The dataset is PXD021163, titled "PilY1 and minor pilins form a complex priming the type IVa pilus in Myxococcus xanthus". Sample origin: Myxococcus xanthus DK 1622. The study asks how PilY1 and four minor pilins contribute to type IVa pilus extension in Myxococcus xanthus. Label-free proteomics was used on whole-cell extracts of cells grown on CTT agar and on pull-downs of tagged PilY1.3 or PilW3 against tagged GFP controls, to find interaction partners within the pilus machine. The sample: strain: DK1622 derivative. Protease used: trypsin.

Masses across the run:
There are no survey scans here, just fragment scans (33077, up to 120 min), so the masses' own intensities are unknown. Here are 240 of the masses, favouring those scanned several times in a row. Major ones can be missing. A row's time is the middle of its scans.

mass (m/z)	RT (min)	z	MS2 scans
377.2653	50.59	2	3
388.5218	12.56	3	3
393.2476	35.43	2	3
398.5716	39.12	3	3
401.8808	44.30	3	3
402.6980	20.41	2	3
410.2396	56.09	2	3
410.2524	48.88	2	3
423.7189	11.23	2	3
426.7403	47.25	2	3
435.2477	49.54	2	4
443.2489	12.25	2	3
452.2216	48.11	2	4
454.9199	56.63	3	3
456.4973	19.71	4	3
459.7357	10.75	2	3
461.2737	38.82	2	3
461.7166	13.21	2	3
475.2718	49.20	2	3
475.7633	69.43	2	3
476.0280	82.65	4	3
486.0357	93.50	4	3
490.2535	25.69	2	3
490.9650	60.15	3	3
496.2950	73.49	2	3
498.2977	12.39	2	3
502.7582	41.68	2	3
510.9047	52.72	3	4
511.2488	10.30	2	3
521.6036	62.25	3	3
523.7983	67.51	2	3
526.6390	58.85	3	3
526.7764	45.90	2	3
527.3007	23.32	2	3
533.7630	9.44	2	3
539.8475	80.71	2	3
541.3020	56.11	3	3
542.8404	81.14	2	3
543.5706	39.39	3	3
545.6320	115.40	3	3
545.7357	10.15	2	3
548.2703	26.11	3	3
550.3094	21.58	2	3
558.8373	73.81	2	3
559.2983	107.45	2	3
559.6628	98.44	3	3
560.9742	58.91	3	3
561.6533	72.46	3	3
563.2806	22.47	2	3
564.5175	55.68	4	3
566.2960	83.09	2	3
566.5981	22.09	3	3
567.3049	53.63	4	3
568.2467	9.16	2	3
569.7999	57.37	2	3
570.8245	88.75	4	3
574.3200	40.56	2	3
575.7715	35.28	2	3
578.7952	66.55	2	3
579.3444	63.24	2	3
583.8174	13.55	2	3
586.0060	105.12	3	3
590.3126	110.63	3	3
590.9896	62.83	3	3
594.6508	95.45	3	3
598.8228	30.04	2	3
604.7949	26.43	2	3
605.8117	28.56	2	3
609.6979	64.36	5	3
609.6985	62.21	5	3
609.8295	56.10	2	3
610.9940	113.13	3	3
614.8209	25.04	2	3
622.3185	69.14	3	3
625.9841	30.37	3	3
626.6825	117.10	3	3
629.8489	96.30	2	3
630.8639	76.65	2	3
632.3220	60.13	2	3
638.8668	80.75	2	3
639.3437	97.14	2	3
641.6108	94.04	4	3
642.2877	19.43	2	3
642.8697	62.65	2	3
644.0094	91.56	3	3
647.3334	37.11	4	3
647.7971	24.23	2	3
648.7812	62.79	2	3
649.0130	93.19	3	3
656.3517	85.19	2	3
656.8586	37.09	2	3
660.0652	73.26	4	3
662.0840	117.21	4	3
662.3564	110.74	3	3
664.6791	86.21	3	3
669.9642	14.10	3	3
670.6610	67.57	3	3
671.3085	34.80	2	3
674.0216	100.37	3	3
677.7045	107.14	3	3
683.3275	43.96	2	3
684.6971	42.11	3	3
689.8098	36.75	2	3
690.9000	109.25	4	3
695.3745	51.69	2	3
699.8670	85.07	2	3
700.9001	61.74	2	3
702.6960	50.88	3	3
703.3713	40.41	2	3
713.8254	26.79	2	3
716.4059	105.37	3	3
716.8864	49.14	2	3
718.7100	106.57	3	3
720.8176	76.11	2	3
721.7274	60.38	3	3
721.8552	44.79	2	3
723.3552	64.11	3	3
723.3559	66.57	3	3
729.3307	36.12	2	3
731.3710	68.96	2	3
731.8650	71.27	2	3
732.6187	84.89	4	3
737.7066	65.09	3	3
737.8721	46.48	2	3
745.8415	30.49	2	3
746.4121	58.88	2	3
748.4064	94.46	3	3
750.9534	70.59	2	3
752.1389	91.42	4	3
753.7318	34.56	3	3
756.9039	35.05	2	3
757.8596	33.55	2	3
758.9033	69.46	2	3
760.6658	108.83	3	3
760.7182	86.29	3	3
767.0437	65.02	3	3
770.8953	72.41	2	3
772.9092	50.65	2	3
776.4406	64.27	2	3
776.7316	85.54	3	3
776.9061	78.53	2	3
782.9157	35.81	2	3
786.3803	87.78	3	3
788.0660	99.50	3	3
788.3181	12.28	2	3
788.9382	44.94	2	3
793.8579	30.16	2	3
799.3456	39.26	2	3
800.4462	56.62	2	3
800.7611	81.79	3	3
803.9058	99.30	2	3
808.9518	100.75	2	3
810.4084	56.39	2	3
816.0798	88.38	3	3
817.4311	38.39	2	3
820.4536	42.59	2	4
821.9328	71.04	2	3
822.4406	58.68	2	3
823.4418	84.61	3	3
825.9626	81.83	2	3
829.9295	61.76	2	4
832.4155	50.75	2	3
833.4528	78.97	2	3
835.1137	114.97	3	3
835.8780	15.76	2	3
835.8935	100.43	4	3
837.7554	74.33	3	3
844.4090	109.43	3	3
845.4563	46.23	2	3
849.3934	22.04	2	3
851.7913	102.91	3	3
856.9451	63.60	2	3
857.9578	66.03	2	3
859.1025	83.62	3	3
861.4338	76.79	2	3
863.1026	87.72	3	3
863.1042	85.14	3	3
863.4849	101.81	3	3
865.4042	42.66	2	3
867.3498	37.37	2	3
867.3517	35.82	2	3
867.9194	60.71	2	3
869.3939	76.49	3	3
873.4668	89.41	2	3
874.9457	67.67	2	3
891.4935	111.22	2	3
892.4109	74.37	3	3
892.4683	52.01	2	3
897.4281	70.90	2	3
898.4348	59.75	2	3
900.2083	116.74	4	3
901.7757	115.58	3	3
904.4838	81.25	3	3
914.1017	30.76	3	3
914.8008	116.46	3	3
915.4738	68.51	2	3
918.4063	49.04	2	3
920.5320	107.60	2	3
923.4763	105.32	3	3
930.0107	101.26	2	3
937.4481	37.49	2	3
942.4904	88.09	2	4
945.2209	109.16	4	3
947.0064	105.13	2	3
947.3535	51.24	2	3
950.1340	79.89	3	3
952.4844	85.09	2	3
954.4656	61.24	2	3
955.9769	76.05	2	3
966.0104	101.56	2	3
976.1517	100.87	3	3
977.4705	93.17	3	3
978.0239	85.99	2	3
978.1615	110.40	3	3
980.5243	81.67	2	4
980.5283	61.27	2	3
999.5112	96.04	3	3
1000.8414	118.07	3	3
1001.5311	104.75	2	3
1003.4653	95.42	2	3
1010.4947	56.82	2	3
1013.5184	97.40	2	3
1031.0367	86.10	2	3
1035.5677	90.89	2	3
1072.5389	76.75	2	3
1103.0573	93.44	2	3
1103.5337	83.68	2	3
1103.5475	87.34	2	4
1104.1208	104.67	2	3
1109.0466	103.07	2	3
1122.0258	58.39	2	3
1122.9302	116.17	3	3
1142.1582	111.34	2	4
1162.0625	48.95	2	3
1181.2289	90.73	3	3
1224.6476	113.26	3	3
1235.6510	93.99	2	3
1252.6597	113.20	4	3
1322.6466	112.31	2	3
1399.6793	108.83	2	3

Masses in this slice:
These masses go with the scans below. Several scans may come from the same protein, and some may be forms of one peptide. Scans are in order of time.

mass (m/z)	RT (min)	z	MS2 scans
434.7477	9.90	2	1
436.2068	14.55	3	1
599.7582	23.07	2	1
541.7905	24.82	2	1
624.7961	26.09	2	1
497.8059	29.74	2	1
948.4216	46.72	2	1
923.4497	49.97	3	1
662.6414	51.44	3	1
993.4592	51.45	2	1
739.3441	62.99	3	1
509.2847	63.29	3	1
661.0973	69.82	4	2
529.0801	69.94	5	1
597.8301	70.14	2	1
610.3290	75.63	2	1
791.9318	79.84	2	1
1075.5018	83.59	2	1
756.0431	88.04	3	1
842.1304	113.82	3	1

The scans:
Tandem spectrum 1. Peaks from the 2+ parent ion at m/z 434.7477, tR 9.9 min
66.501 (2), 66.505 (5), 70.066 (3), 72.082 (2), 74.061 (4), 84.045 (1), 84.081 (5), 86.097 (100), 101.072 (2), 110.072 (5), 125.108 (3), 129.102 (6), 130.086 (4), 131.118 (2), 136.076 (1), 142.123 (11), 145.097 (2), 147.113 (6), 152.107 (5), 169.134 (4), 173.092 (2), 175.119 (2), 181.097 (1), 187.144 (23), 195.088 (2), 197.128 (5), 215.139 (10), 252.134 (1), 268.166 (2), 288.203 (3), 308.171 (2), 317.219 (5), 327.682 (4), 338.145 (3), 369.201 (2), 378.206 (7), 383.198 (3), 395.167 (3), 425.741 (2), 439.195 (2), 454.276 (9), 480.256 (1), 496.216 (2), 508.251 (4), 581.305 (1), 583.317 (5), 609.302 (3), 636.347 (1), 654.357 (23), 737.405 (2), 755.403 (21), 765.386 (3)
Peak identities:
86.097 L/I immonium
654.357 y6+
187.144 a2+
755.403 y7+
215.139 b2+
454.276 y4+
378.206 y7++
147.113 y1+
129.102 y1-H2O+
197.128 b2-H2O+
317.219 y3+
110.072 H immonium
84.081 K-NH3 immonium
583.317 y5+
74.061 T immonium
130.086 y1-NH3+
327.682 y6++
609.302 b6+
395.167 AEHG internal
338.145 AEH internal
173.092 TA internal
145.097 TA-CO internal
369.201 y7-H2O++
268.166 b3-H2O+
195.088 HG internal
308.171 HGL internal
425.741 prec-H2O++
439.195 TAEH internal
84.045 E-H2O immonium
636.347 y6-H2O+
581.305 a6+
Putative peptide: LTAEHGLK 0.98
From: CENP-V/GFA domain-containing protein (MXAN_5524, Q1D106)

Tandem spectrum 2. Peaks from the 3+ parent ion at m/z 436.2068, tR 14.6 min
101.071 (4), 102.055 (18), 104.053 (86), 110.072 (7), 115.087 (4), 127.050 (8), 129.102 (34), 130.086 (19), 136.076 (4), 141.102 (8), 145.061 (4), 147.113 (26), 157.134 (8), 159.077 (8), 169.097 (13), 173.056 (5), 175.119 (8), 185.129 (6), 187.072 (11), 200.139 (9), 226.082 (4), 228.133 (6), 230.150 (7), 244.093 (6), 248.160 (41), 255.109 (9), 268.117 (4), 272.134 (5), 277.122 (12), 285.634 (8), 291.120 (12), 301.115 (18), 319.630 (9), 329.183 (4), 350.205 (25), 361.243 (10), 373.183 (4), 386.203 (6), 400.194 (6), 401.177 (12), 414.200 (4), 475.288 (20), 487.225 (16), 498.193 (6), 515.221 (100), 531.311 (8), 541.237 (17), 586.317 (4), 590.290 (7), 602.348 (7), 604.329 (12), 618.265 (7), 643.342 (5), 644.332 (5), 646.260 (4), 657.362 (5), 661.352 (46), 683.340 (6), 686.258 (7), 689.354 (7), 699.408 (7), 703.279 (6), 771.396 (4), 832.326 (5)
Peak identities:
515.221 b4+
104.053 M immonium
661.352 y6+
248.160 y2+
129.102 y1-H2O+
147.113 y1+
475.288 y4+
130.086 y1-NH3+
102.055 E immonium
301.115 GEN internal
487.225 a4+
401.177 b3+
604.329 y5+
187.072 GE internal
361.243 y3+
200.139 NI-CO internal
255.109 b2-NH3+
159.077 GE-CO internal
618.265 a5+
686.258 b6-NH3+
230.150 y2-H2O+
400.194 REN internal
228.133 NI internal
244.093 EN internal
498.193 b4-NH3+
703.279 b6+
832.326 b7+
272.134 b2+
643.342 y6-H2O+
329.183 NIT internal
226.082 EN-H2O internal
646.260 b5+
373.183 a3+
414.200 GENI internal
586.317 y5-H2O+
Putative peptide: DRENMGENITK 0.99
From: Uncharacterized protein (MXAN_5881, Q1D005)

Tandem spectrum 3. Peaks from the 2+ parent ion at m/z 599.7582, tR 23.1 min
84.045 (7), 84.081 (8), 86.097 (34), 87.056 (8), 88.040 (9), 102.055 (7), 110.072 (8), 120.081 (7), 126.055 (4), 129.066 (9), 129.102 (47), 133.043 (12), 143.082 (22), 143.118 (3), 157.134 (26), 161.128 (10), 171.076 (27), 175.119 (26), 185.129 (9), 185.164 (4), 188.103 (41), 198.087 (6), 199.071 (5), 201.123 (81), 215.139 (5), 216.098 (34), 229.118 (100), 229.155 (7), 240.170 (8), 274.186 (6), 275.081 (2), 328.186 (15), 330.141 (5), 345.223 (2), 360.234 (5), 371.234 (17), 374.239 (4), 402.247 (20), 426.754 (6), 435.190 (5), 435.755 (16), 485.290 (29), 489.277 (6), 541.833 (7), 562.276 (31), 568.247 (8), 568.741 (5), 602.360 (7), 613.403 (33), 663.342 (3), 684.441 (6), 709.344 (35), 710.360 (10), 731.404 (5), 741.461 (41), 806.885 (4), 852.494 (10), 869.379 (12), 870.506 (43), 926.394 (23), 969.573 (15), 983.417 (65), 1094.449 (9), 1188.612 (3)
Peak identities:
983.417 y9+
188.103 a2+
709.344 y6+
216.098 b2+
562.276 y5+
175.119 y1+
926.394 y8+
402.247 y4+
869.379 y7+
133.043 C(cam) immonium
87.056 a1+
120.081 F immonium
198.087 b2-H2O+
274.186 y2+
435.190 y7++
199.071 b2-NH3+
330.141 b4+
275.081 GGC(+57.02) internal
345.223 y3+
Putative peptide: NTGGC(+57.02)FC(+57.02)GAVR 0.99
From: CENP-V/GFA domain-containing protein (MXAN_5524, Q1D106)

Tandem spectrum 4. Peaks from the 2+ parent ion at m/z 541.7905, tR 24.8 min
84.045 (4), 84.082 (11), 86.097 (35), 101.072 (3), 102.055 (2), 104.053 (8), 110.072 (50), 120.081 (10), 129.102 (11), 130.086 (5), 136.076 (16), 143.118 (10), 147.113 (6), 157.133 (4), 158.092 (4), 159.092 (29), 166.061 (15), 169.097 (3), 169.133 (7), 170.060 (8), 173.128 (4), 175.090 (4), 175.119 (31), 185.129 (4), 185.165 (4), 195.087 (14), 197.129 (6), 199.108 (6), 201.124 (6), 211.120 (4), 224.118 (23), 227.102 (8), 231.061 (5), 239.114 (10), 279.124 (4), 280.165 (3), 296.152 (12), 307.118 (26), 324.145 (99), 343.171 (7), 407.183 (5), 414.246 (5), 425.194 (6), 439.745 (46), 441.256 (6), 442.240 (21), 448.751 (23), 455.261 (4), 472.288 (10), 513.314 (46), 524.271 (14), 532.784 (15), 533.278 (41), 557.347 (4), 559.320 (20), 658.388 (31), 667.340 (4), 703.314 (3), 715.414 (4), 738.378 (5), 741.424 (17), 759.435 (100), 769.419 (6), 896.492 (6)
Peak identities:
759.435 y7+
324.145 b2+
110.072 H immonium
439.745 y8-H2O++
533.278 prec-NH3++
175.119 y1+
658.388 y6+
159.092 W immonium
448.751 y8++
559.320 y5+
741.424 y7-H2O+
532.784 prec-H2O++
296.152 a2+
472.288 y4+
239.114 HT internal
201.124 TV internal
199.108 PT internal
425.194 b3+
896.492 y8+
407.183 b3-H2O+
455.261 y4-NH3+
173.128 TV-CO internal
158.092 y1-NH3+
211.120 HT-CO internal
280.165 y5++
Putative peptide: WHTVSPTVR 0.99
From: CENP-V/GFA domain-containing protein (MXAN_5524, Q1D106)

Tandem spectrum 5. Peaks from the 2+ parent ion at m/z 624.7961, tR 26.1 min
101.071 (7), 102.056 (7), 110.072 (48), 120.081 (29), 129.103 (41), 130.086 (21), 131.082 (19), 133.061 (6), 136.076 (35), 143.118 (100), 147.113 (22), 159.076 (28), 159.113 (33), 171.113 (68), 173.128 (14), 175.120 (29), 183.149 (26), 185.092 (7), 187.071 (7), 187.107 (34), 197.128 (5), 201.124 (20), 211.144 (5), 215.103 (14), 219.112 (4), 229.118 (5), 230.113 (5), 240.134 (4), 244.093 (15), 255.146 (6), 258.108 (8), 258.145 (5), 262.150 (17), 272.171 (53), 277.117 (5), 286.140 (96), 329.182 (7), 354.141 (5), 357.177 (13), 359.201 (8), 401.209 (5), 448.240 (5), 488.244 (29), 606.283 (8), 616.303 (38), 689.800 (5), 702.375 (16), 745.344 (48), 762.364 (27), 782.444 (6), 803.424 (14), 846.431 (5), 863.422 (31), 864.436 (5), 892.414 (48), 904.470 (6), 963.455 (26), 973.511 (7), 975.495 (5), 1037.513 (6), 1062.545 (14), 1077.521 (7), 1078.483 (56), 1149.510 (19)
Peak identities:
143.118 a2+
286.140 b3+
171.113 b2+
1078.483 y9+
272.171 y2+
892.414 y7+
745.344 y6+
616.303 y5+
175.120 y1+
120.081 F immonium
488.244 y4+
159.076 AD-CO internal
963.455 y8+
1149.510 y10+
357.177 b4+
258.108 EQ internal
187.071 AD internal
102.056 E immonium
329.182 a4+
101.071 Q immonium
255.146 y2-NH3+
277.117 FE internal
230.113 EQ-CO internal
401.209 y3+
258.145 a3+
219.112 AF internal
Putative peptide: VADAFEQSEPR 0.99
From: Dihydroxyacetone kinase family protein (MXAN_0618, Q1DEN7)

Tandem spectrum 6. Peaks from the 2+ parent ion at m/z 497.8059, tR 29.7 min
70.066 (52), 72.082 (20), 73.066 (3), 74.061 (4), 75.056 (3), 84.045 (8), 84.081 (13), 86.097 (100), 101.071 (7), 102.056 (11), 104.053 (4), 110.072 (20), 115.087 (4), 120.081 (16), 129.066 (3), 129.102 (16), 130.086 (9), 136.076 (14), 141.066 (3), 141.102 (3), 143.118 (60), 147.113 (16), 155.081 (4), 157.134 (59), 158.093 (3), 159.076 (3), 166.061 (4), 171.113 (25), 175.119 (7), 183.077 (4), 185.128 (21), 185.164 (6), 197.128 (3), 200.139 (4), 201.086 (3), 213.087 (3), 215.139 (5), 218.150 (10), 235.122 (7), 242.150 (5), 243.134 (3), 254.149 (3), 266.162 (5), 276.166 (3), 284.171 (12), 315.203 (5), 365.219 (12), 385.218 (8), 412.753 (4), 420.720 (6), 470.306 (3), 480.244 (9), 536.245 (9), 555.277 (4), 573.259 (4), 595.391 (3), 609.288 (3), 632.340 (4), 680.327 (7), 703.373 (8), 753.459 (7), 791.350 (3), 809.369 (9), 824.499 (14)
Peak identities:
86.097 L/I immonium
143.118 a2+
157.134 IA-CO internal
171.113 b2+
185.128 IA internal
72.082 V immonium
110.072 H immonium
129.102 y1-H2O+
147.113 y1+
824.499 y8+
84.081 K-NH3 immonium
284.171 y2+
130.086 y1-NH3+
101.071 AG-CO internal
753.459 y7+
266.162 y2-H2O+
242.150 b3+
412.753 y8++
74.061 T immonium
141.066 GT-H2O internal
159.076 GT internal
129.066 AG internal
595.391 y5+
Putative peptide: GIAGTVLVHK 0.99
From: Dihydroxyacetone kinase family protein (MXAN_0618, Q1DEN7)

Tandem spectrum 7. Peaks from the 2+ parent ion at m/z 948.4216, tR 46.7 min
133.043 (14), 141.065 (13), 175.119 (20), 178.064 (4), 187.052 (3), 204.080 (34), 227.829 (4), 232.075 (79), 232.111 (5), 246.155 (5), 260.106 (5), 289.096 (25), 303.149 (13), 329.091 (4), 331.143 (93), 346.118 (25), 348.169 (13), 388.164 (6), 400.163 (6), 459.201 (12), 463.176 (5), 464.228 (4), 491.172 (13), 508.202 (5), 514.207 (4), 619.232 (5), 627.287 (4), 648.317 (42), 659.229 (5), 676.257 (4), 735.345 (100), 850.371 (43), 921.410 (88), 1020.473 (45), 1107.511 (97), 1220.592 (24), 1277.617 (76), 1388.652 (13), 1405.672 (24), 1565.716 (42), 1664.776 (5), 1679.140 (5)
Peak identities:
735.345 y7+
1107.511 y11+
331.143 b3+
921.410 y9+
232.075 b2+
1277.617 y13+
1020.473 y10+
850.371 y8+
1565.716 y15+
648.317 y6+
204.080 a2+
346.118 C(+57.02)QG internal
289.096 C(+57.02)Q internal
1405.672 y14+
1220.592 y12+
175.119 y1+
133.043 a1+
491.172 b4+
1388.652 y14-NH3+
303.149 a3+
459.201 AVC(+57.02)Q internal
388.164 VC(+57.02)Q internal
260.106 VC(+57.02) internal
1664.776 y16+
246.155 y2+
659.229 b6-NH3+
463.176 a4+
232.111 VC(+57.02)-CO internal
619.232 b5+
464.228 y4+
676.257 b6+
Putative peptide: C(+57.02)AVC(+57.02)QGLSVADSPSSMAR 0.99
From: Cytochrome c-type biogenesis protein (MXAN_3235, Q1D7D9)

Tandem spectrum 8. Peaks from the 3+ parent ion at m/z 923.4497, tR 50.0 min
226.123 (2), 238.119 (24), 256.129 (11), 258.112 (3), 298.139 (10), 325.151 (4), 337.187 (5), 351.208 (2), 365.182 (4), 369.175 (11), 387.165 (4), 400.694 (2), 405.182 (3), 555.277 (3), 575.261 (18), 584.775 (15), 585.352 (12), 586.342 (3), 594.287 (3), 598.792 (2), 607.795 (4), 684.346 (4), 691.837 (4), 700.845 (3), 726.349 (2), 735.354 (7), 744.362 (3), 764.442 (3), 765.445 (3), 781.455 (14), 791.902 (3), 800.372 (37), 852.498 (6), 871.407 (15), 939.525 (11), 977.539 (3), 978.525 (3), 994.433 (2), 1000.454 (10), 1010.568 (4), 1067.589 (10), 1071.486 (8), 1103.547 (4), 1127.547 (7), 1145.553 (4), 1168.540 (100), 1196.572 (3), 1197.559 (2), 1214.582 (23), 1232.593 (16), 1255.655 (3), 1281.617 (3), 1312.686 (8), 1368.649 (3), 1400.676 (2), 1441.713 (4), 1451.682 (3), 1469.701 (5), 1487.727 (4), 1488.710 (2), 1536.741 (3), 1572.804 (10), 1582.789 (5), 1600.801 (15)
Peak identities:
1168.540 y11+
800.372 y7+
1214.582 b12-H2O+
575.261 y5+
1232.593 b12+
584.775 y11++
1600.801 b16+
871.407 y8+
369.175 PAEA internal
256.129 a3+
298.139 PAE internal
1572.804 a16+
1000.454 y9+
1071.486 y10+
735.354 b15-H2O++
1127.547 b11-H2O+
1469.701 b15-H2O+
1582.789 b16-H2O+
607.795 b12-H2O++
1487.727 b15+
684.346 b6-H2O+
1145.553 b11+
365.182 b4-H2O+
691.837 b14-H2O++
1103.547 y22-NH3++
594.287 PAEAPQ internal
744.362 b15++
1281.617 y12+
1536.741 y15+
1368.649 y13+
700.845 b14++
791.902 b16-H2O++
400.694 y7++
1400.676 b14+
Putative peptide: EPGVYRPSSTASPASLPAEAPQPGMDR 0.90
From: Dihydroxyacetone kinase family protein (MXAN_0618, Q1DEN7)

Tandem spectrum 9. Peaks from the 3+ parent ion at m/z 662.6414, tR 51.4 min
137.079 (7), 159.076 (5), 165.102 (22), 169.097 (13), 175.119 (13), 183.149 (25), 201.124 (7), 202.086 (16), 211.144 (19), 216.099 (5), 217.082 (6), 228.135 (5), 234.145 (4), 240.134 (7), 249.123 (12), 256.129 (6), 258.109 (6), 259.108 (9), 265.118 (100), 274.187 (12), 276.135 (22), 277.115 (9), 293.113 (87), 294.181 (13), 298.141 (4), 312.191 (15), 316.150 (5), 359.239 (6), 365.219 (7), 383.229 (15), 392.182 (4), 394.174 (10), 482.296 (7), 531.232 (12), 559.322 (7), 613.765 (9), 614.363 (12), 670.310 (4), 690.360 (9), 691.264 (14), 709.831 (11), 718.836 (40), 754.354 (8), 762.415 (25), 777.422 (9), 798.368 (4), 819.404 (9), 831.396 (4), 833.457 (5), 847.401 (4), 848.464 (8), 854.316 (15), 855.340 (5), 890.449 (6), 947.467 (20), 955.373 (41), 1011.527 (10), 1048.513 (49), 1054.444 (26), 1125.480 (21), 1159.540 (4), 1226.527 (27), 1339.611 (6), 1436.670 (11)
Peak identities:
265.118 a2+
293.113 b2+
955.373 y7+
718.836 y12++
1226.527 y10+
1054.444 y8+
183.149 PL-CO internal
1125.480 y9+
211.144 PL internal
312.191 PLT internal
383.229 APLT internal
691.264 y5+
169.097 AP internal
294.181 PLT-H2O internal
531.232 y4+
709.831 y12-H2O++
1436.670 y12+
394.174 y3+
613.765 y10++
754.354 y13++
201.124 VT internal
482.296 PLTAV internal
1339.611 y11+
256.129 SAP internal
159.076 SA internal
316.150 EVS internal
392.182 b3+
847.401 y15++
670.310 y11++
298.141 EVS-H2O internal
234.145 y2+
Putative peptide: YEVSAPLTAVTYC(+57.02)HC(+57.02)SK 0.99
From: CENP-V/GFA domain-containing protein (MXAN_5524, Q1D106)

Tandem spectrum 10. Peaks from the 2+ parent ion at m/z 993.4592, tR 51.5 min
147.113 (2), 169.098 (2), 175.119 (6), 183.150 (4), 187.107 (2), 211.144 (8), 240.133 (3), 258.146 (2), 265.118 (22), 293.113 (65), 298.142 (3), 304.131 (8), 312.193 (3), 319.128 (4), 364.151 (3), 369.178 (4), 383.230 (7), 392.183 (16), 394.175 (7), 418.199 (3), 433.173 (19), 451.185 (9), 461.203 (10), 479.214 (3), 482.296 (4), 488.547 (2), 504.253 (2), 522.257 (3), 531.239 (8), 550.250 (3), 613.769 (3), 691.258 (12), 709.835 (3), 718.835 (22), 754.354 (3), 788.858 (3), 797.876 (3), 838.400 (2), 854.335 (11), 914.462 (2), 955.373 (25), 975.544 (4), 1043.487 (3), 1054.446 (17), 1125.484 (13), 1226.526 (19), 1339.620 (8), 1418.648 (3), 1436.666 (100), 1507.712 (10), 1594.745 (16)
Same neutral mass as scan 9, in a different charge state and at about the same time. Shared peaks include that scan's y8+, y9+, y10+, y10++, y11+, y12+, y12++ and y13++.
Peak identities:
1436.666 y12+
293.113 b2+
955.373 y7+
265.118 a2+
718.835 y12++
1226.526 y10+
1054.446 y8+
1594.745 y14+
392.183 b3+
1125.484 y9+
691.258 y5+
854.335 y6+
461.203 b4-H2O+
1507.712 y13+
1339.620 y11+
211.144 PL internal
531.239 y4+
394.175 y3+
383.230 APLT internal
183.150 PL-CO internal
482.296 PLTAV internal
550.250 b5+
522.257 a5+
240.133 VSA-H2O internal
479.214 b4+
312.193 PLT internal
797.876 y14++
613.769 y10++
1418.648 y12-H2O+
709.835 y12-H2O++
754.354 y13++
788.858 y14-H2O++
838.400 y15-H2O++
914.462 b9-H2O+
169.098 AP internal
147.113 y1+
187.107 VS internal
258.146 VSA internal
Putative peptide: YEVSAPLTAVTYC(+57.02)HC(+57.02)SK 0.99
From: CENP-V/GFA domain-containing protein (MXAN_5524, Q1D106)

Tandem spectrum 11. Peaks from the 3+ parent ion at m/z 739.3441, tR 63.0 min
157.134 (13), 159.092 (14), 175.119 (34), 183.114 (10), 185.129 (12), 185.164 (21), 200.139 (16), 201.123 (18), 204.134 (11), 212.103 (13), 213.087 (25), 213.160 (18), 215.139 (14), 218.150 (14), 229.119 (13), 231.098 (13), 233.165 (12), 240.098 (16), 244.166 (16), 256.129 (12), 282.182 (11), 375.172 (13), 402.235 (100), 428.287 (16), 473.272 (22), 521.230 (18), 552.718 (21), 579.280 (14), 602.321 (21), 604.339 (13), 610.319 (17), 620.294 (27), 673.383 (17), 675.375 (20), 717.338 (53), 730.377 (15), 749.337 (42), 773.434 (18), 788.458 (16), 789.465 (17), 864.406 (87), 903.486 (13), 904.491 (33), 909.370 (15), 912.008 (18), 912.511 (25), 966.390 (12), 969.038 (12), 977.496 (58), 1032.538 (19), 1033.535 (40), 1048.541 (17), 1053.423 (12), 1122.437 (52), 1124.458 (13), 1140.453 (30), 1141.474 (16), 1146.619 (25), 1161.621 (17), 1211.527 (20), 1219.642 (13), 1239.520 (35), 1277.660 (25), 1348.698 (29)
Peak identities:
402.235 y4+
864.406 y8+
977.496 y9+
717.338 y7+
1122.437 b10-H2O+
749.337 b6+
1239.520 b11+
1140.453 b10+
620.294 b5+
473.272 y5+
185.164 VL-CO internal
602.321 y6+
1211.527 a11+
213.160 VL internal
521.230 b4+
201.123 y2-NH3+
909.370 b7+
218.150 y2+
375.172 b6++
229.119 VE internal
966.390 b8+
1053.423 b9+
256.129 APS internal
Putative peptide: RGFC(+57.02)VEC(+57.02)GSSVLFDEAPSAK 0.99
From: CENP-V/GFA domain-containing protein (MXAN_5524, Q1D106)
Likely interfering peptide: KAMLEDIATLTGGR (2+, m/z 738.40): y1+ 175.119, b2+ 200.139, y6+ 604.339, y7+ 675.375, y8+ 788.458, y9+ 903.486

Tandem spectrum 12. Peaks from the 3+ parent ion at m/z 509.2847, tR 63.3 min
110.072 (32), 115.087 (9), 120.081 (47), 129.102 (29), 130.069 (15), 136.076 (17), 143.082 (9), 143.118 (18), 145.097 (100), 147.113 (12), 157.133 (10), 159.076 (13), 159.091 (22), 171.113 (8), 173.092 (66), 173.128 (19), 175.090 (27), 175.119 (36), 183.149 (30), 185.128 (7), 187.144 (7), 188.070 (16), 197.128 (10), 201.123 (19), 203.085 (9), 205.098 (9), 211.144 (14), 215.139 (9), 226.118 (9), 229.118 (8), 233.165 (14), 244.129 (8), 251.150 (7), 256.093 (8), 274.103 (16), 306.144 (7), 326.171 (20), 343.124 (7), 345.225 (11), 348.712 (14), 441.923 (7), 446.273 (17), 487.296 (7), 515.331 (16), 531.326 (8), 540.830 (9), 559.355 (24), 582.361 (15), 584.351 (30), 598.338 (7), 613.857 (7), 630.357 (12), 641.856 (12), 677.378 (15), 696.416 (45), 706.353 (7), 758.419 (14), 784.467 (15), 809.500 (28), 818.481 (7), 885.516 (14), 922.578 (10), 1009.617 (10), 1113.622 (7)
Peak identities:
145.097 a2+
173.092 b2+
696.416 y6+
175.119 y1+
110.072 H immonium
809.500 y7+
559.355 y5+
173.128 SL-CO internal
201.123 SL internal
143.118 GL-CO internal
446.273 y4+
274.103 ASD internal
677.378 y13++
348.712 y6++
159.076 AS internal
641.856 y12++
345.225 y3+
197.128 IT-H2O internal
1009.617 y9+
922.578 y8+
226.118 b3-H2O+
215.139 IT internal
115.087 AA-CO internal
540.830 y10++
143.082 AA internal
171.113 GL internal
256.093 ASD-H2O internal
244.129 b3+
598.338 y11++
187.144 IT-CO internal
251.150 LH internal
Putative peptide: TAASDASLLHITGLR 0.99
From: Leucine-rich repeat domain protein (MXAN_4062, Q1D533)

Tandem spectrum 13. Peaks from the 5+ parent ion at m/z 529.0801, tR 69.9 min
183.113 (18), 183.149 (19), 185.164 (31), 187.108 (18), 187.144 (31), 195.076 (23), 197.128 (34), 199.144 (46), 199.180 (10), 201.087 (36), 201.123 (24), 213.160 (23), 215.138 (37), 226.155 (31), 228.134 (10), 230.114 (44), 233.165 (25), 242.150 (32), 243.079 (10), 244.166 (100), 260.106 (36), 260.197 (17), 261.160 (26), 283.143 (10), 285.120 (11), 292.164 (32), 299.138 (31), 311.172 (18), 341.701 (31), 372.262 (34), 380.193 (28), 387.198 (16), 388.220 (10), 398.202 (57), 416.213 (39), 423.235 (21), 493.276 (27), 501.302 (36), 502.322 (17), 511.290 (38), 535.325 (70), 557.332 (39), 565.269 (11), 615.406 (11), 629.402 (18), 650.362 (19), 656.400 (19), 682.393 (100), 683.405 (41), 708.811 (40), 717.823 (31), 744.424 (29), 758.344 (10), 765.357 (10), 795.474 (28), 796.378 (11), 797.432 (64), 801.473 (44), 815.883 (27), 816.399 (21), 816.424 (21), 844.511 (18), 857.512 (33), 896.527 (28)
Peak identities:
682.393 y5+
244.166 y2+
535.325 y4+
199.144 b2+
416.213 VTQS internal
372.262 y3+
226.155 y2-H2O+
341.701 y5++
896.527 y7+
795.474 y6+
228.134 y5+++
Putative peptide: VVTQSSDKEFHC(+57.02)LTITLFYKPK 0.90
From: Uncharacterized protein (MXAN_5881, Q1D005)

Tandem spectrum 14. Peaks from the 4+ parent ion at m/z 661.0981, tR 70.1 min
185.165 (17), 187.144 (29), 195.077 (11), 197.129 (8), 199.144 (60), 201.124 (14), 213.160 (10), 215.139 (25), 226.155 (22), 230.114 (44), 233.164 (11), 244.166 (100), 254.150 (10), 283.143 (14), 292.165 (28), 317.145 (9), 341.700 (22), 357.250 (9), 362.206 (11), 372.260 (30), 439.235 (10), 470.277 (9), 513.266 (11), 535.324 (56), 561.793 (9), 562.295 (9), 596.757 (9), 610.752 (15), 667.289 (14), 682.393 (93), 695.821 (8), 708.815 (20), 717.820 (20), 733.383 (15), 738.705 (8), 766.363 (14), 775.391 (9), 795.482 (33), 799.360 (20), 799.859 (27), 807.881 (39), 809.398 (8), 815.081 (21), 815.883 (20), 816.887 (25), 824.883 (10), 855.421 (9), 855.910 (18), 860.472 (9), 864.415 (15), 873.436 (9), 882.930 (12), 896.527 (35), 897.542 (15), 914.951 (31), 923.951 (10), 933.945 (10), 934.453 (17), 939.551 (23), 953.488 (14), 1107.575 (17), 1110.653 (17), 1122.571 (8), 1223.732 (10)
The same neutral mass as scan 13, at another charge and at about the same time. Shared peaks include that scan's b2+, y2+, y3+, y4+, y5+, y5++, y6+ and y7+.
Peak identities:
244.166 y2+
682.393 y5+
199.144 b2+
535.324 y4+
230.114 TQ internal
807.881 b14-H2O++
896.527 y7+
795.482 y6+
914.951 b16-H2O++
372.260 y3+
187.144 LT-CO internal
292.165 YK internal
215.139 LT internal
816.887 b14++
226.155 y2-H2O+
341.700 y5++
815.081 y20+++
1107.575 y18++
1110.653 y9+
864.415 b15-H2O++
766.363 b13++
201.124 VT internal
362.206 TLF internal
923.951 b16++
1223.732 y10+
439.235 FYK internal
873.436 b15++
317.145 TQS internal
738.705 y18+++
197.129 LT-H2O internal
Putative peptide: VVTQSSDKEFHC(+57.02)LTITLFYKPK 0.99
From: Uncharacterized protein (MXAN_5881, Q1D005)

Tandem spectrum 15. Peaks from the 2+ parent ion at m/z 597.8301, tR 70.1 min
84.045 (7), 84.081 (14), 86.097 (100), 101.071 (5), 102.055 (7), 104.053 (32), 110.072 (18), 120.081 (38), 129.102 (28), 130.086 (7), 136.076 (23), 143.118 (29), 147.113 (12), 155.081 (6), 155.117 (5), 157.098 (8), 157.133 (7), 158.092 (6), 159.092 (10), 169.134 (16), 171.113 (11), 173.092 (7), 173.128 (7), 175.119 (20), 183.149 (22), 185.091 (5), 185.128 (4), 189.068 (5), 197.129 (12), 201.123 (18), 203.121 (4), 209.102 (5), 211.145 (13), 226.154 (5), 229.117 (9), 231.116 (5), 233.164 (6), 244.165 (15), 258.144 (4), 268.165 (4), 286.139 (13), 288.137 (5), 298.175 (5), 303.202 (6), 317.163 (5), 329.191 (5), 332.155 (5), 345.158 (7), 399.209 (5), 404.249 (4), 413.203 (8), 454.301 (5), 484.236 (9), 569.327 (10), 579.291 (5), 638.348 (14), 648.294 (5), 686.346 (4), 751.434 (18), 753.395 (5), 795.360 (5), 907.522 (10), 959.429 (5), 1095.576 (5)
Peak identities:
86.097 L/I immonium
120.081 F immonium
104.053 M immonium
129.102 a2+
201.123 IS internal
751.434 y7+
84.081 K-NH3 immonium
638.348 y6+
147.113 y1+
907.522 y9+
157.098 b2+
345.158 b4+
130.086 y1-NH3+
173.128 IS-CO internal
303.202 y3+
189.068 GM internal
1095.576 y11+
317.163 a4+
288.137 b3+
404.249 y4+
258.144 TGV internal
Putative peptide: VGMGVISFTGVK 0.99
From: Uncharacterized protein (MXAN_5881, Q1D005)

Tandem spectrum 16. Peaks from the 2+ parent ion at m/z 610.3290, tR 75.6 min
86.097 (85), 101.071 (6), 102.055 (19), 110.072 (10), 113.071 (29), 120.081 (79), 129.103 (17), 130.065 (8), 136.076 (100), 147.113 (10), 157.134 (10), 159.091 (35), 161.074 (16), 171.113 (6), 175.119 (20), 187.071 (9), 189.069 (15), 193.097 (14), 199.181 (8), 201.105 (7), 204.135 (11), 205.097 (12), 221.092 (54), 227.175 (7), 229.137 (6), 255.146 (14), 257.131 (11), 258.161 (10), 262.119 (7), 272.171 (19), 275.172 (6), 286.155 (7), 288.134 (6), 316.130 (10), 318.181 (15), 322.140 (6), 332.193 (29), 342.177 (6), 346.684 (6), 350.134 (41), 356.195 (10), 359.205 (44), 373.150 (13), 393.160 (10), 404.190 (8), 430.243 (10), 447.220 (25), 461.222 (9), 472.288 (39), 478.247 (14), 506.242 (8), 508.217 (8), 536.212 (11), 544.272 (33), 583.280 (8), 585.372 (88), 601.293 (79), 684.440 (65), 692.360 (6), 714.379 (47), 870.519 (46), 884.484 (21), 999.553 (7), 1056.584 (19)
Peak identities:
136.076 Y immonium
585.372 y5+
86.097 L/I immonium
684.440 y6+
221.092 b2+
870.519 y7+
359.205 y3+
350.134 b3+
472.288 y4+
159.091 W immonium
175.119 y1+
102.055 E immonium
272.171 y2+
1056.584 y9+
193.097 a2+
255.146 y2-NH3+
373.150 GEW internal
536.212 b4+
258.161 WV-CO internal
316.130 EW internal
187.071 GE internal
199.181 LL-CO internal
508.217 a4+
999.553 y8+
227.175 LL internal
286.155 WV internal
342.177 y3-NH3+
288.134 EW-CO internal
322.140 a3+
Putative peptide: YGEWVLLSPR 0.99
From: Cytochrome c-type biogenesis protein (MXAN_3235, Q1D7D9)

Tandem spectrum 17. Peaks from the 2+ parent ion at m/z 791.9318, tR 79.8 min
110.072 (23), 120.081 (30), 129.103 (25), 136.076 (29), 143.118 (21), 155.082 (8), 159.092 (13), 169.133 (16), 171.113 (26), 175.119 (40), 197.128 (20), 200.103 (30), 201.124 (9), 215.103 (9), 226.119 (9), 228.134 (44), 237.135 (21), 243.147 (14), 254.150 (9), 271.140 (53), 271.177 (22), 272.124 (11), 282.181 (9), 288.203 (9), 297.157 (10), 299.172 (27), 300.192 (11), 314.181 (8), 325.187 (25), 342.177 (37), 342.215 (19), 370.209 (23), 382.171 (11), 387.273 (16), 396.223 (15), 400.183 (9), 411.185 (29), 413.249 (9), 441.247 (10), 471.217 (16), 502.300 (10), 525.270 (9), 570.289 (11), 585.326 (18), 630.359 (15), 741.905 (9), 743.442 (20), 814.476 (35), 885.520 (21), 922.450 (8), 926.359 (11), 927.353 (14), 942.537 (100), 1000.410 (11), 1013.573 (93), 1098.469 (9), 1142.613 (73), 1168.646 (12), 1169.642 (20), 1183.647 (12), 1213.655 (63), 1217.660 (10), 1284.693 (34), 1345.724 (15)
Peak identities:
942.537 y9+
1013.573 y10+
1142.613 y11+
1213.655 y12+
271.140 AGAA internal
228.134 b3+
175.119 y1+
814.476 y7+
1284.693 y13+
200.103 AGA internal
299.172 b4+
171.113 b2+
370.209 b5+
271.177 y2-NH3+
143.118 a2+
885.520 y8+
743.442 y6+
342.215 a5+
387.273 y3+
630.359 y5+
570.289 b7+
272.124 AAE internal
441.247 b6+
502.300 y4+
215.103 DV internal
413.249 a6+
288.203 y2+
Putative peptide: VAGAAAEAGAALQDVLR 0.99
From: Dihydroxyacetone kinase family protein (MXAN_0618, Q1DEN7)

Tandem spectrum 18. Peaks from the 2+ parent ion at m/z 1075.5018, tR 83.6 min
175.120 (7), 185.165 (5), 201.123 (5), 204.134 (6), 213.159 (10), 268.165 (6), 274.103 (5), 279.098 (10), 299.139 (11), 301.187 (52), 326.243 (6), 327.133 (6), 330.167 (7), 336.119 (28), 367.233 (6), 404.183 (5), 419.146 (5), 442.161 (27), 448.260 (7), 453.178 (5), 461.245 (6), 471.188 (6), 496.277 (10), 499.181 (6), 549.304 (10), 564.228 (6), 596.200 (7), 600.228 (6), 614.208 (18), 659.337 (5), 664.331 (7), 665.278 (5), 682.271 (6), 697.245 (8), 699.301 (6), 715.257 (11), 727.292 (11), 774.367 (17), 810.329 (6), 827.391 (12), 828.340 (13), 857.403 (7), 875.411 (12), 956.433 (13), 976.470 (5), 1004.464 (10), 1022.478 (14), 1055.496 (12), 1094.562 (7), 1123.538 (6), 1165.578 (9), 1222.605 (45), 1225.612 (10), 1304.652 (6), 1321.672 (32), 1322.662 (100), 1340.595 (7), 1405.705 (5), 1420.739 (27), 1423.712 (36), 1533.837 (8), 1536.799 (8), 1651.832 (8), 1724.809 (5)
Peak identities:
1322.662 y12+
301.187 y3+
1423.712 y13+
336.119 b3+
442.161 DYY internal
614.208 b5+
956.433 y8+
828.340 b7+
827.391 y7+
1055.496 y9+
727.292 b6+
299.139 YY-CO internal
496.277 PGLVE internal
279.098 DY internal
213.159 LV internal
549.304 y5+
1225.612 y11+
1536.799 y14+
1651.832 y15+
596.200 b5-H2O+
664.331 y6+
448.260 y4+
330.167 DIT internal
204.134 y2+
268.165 PGL internal
471.188 a4+
810.329 b7-H2O+
367.233 PGLV internal
499.181 b4+
327.133 YY internal
1304.652 y12-H2O+
699.301 a6+
659.337 PGLVEY internal
185.165 LV-CO internal
1405.705 y13-H2O+
Putative peptide: GDYYDITPGLVEYDTFPGK 0.99
From: CENP-V/GFA domain-containing protein (MXAN_5524, Q1D106)
Likely interfering peptide: AQSSDEIVVGAEYEVLANTR (2+, m/z 1076.03): y1+ 175.120, y4+ 461.245, y10+ 1165.578, y11+ 1222.605, y12+ 1321.672, y13+ 1420.739

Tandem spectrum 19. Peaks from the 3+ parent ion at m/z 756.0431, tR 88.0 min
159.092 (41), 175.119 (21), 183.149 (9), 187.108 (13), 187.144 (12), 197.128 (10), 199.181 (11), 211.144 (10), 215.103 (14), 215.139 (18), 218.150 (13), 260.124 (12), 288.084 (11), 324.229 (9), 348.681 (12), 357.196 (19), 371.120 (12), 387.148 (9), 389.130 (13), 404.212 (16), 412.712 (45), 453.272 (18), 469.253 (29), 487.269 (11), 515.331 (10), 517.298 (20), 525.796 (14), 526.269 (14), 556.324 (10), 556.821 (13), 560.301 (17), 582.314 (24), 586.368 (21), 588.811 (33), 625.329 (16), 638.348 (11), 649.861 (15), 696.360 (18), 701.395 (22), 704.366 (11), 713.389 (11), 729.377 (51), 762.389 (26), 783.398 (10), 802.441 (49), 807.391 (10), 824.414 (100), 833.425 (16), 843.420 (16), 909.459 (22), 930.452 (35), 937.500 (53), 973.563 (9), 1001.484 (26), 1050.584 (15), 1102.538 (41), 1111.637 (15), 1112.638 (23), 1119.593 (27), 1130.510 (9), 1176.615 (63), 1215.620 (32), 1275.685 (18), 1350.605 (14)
Peak identities:
824.414 y15-H2O++
1176.615 y10+
588.811 y10++
1119.593 y9+
762.389 y6+
909.459 y7+
175.119 y1+
1275.685 y11+
560.301 y9++
625.329 y5+
833.425 y15++
215.103 b2+
389.130 DGDT internal
187.108 a2+
260.124 TSA internal
638.348 y11++
288.084 DGD internal
387.148 b4+
Putative peptide: VDGDTLTSAMVGPIFHVSTYR 0.99
From: Uncharacterized protein (MXAN_3286, Q1D788)
Likely interfering peptide: STWNFHLGGEYGITDALQVR (3+, m/z 755.38): y4+ 515.331, y5+ 586.368, y6+ 701.395, y7+ 802.441

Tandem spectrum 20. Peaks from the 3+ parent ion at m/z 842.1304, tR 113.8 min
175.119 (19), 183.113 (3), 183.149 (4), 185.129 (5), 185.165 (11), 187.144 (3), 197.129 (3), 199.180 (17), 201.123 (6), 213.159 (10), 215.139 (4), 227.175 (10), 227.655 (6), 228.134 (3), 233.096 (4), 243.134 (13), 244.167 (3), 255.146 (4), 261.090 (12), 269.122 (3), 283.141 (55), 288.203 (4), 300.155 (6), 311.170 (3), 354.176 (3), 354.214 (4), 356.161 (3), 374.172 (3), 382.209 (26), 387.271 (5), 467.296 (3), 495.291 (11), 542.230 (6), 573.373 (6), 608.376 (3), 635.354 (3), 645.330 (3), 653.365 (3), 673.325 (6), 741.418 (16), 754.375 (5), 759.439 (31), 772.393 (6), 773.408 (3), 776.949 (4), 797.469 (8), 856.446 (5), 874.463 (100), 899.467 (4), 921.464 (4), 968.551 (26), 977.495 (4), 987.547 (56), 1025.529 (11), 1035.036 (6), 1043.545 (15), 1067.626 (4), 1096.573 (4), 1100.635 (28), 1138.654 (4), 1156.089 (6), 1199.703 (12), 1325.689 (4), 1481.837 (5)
Peak identities:
874.463 y8+
987.547 y9+
283.141 PGQ internal
759.439 y7+
1100.635 y10+
382.209 PGQV internal
175.119 y1+
199.180 LL-CO internal
741.418 y14++
1043.545 b10+
243.134 LE internal
261.090 b2+
1199.703 y11+
1025.529 b10-H2O+
495.291 PGQVL internal
185.165 LV-CO internal
227.175 LL internal
213.159 LV internal
201.123 SL internal
542.230 b5-H2O+
573.373 y5+
772.393 b7+
300.155 LEG internal
673.325 b6+
1481.837 y14+
856.446 y8-H2O+
754.375 b7-H2O+
387.271 y3+
185.129 LA internal
215.139 LE-CO internal
288.203 y2+
776.949 y15++
1325.689 b13+
233.096 a2+
374.172 b3+
228.134 QV internal
645.330 a6+
354.176 APGQ internal
608.376 PGQVLL internal
183.113 SL-H2O internal
356.161 b3-H2O+
Putative peptide: EMLEGLVSLAPGQVLLDGESVVLR 0.99
From: Dihydroxyacetone kinase family protein (MXAN_0618, Q1DEN7)

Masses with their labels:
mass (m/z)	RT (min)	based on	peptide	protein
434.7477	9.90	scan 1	LTAEHGLK	CENP-V/GFA domain-containing protein (Q1D106)
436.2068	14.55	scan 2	DRENMGENITK	Uncharacterized protein (Q1D005)
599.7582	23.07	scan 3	NTGGC(+57.02)FC(+57.02)GAVR	CENP-V/GFA domain-containing protein (Q1D106)
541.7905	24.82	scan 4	WHTVSPTVR	CENP-V/GFA domain-containing protein (Q1D106)
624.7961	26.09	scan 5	VADAFEQSEPR	Dihydroxyacetone kinase family protein (Q1DEN7)
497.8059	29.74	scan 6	GIAGTVLVHK	Dihydroxyacetone kinase family protein (Q1DEN7)
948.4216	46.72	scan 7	C(+57.02)AVC(+57.02)QGLSVADSPSSMAR	Cytochrome c-type biogenesis protein (Q1D7D9)
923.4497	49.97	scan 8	EPGVYRPSSTASPASLPAEAPQPGMDR	Dihydroxyacetone kinase family protein (Q1DEN7)
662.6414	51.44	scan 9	YEVSAPLTAVTYC(+57.02)HC(+57.02)SK	CENP-V/GFA domain-containing protein (Q1D106)
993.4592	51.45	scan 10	YEVSAPLTAVTYC(+57.02)HC(+57.02)SK	CENP-V/GFA domain-containing protein (Q1D106)
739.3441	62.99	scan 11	RGFC(+57.02)VEC(+57.02)GSSVLFDEAPSAK	CENP-V/GFA domain-containing protein (Q1D106)
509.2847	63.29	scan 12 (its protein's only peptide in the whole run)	TAASDASLLHITGLR	Leucine-rich repeat domain protein (Q1D533) (rests on one peptide)
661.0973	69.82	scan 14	VVTQSSDKEFHC(+57.02)LTITLFYKPK	Uncharacterized protein (Q1D005)
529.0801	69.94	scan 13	VVTQSSDKEFHC(+57.02)LTITLFYKPK	Uncharacterized protein (Q1D005)
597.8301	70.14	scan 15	VGMGVISFTGVK	Uncharacterized protein (Q1D005)
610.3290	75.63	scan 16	YGEWVLLSPR	Cytochrome c-type biogenesis protein (Q1D7D9)
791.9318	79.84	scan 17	VAGAAAEAGAALQDVLR	Dihydroxyacetone kinase family protein (Q1DEN7)
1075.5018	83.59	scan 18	GDYYDITPGLVEYDTFPGK	CENP-V/GFA domain-containing protein (Q1D106)
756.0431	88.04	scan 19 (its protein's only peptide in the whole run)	VDGDTLTSAMVGPIFHVSTYR	Uncharacterized protein (Q1D788) (rests on one peptide)
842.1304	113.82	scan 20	EMLEGLVSLAPGQVLLDGESVVLR	Dihydroxyacetone kinase family protein (Q1DEN7)

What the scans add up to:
- Scans 1, 3, 4, 9, 10, 11 and 18: 6 peptides of CENP-V/GFA domain-containing protein (MXAN_5524, Q1D106). These scans cover residues 4-31, 52-88 and 114-132 of its 132 residues.
- Scans 2, 13, 14 and 15: 3 peptides of Uncharacterized protein (MXAN_5881, Q1D005). These scans cover residues 4-15, 24-34 and 48-69 of its 70 residues.
- Scans 5, 6, 8, 17 and 20: 5 peptides of Dihydroxyacetone kinase family protein (MXAN_0618, Q1DEN7). These scans cover residues 14-37, 152-178, 340-366 and 374-384 of its 566 residues.
- Scans 7 and 16: 2 peptides of Cytochrome c-type biogenesis protein (MXAN_3235, Q1D7D9). These scans cover residues 46-63 and 90-99 of its 174 residues.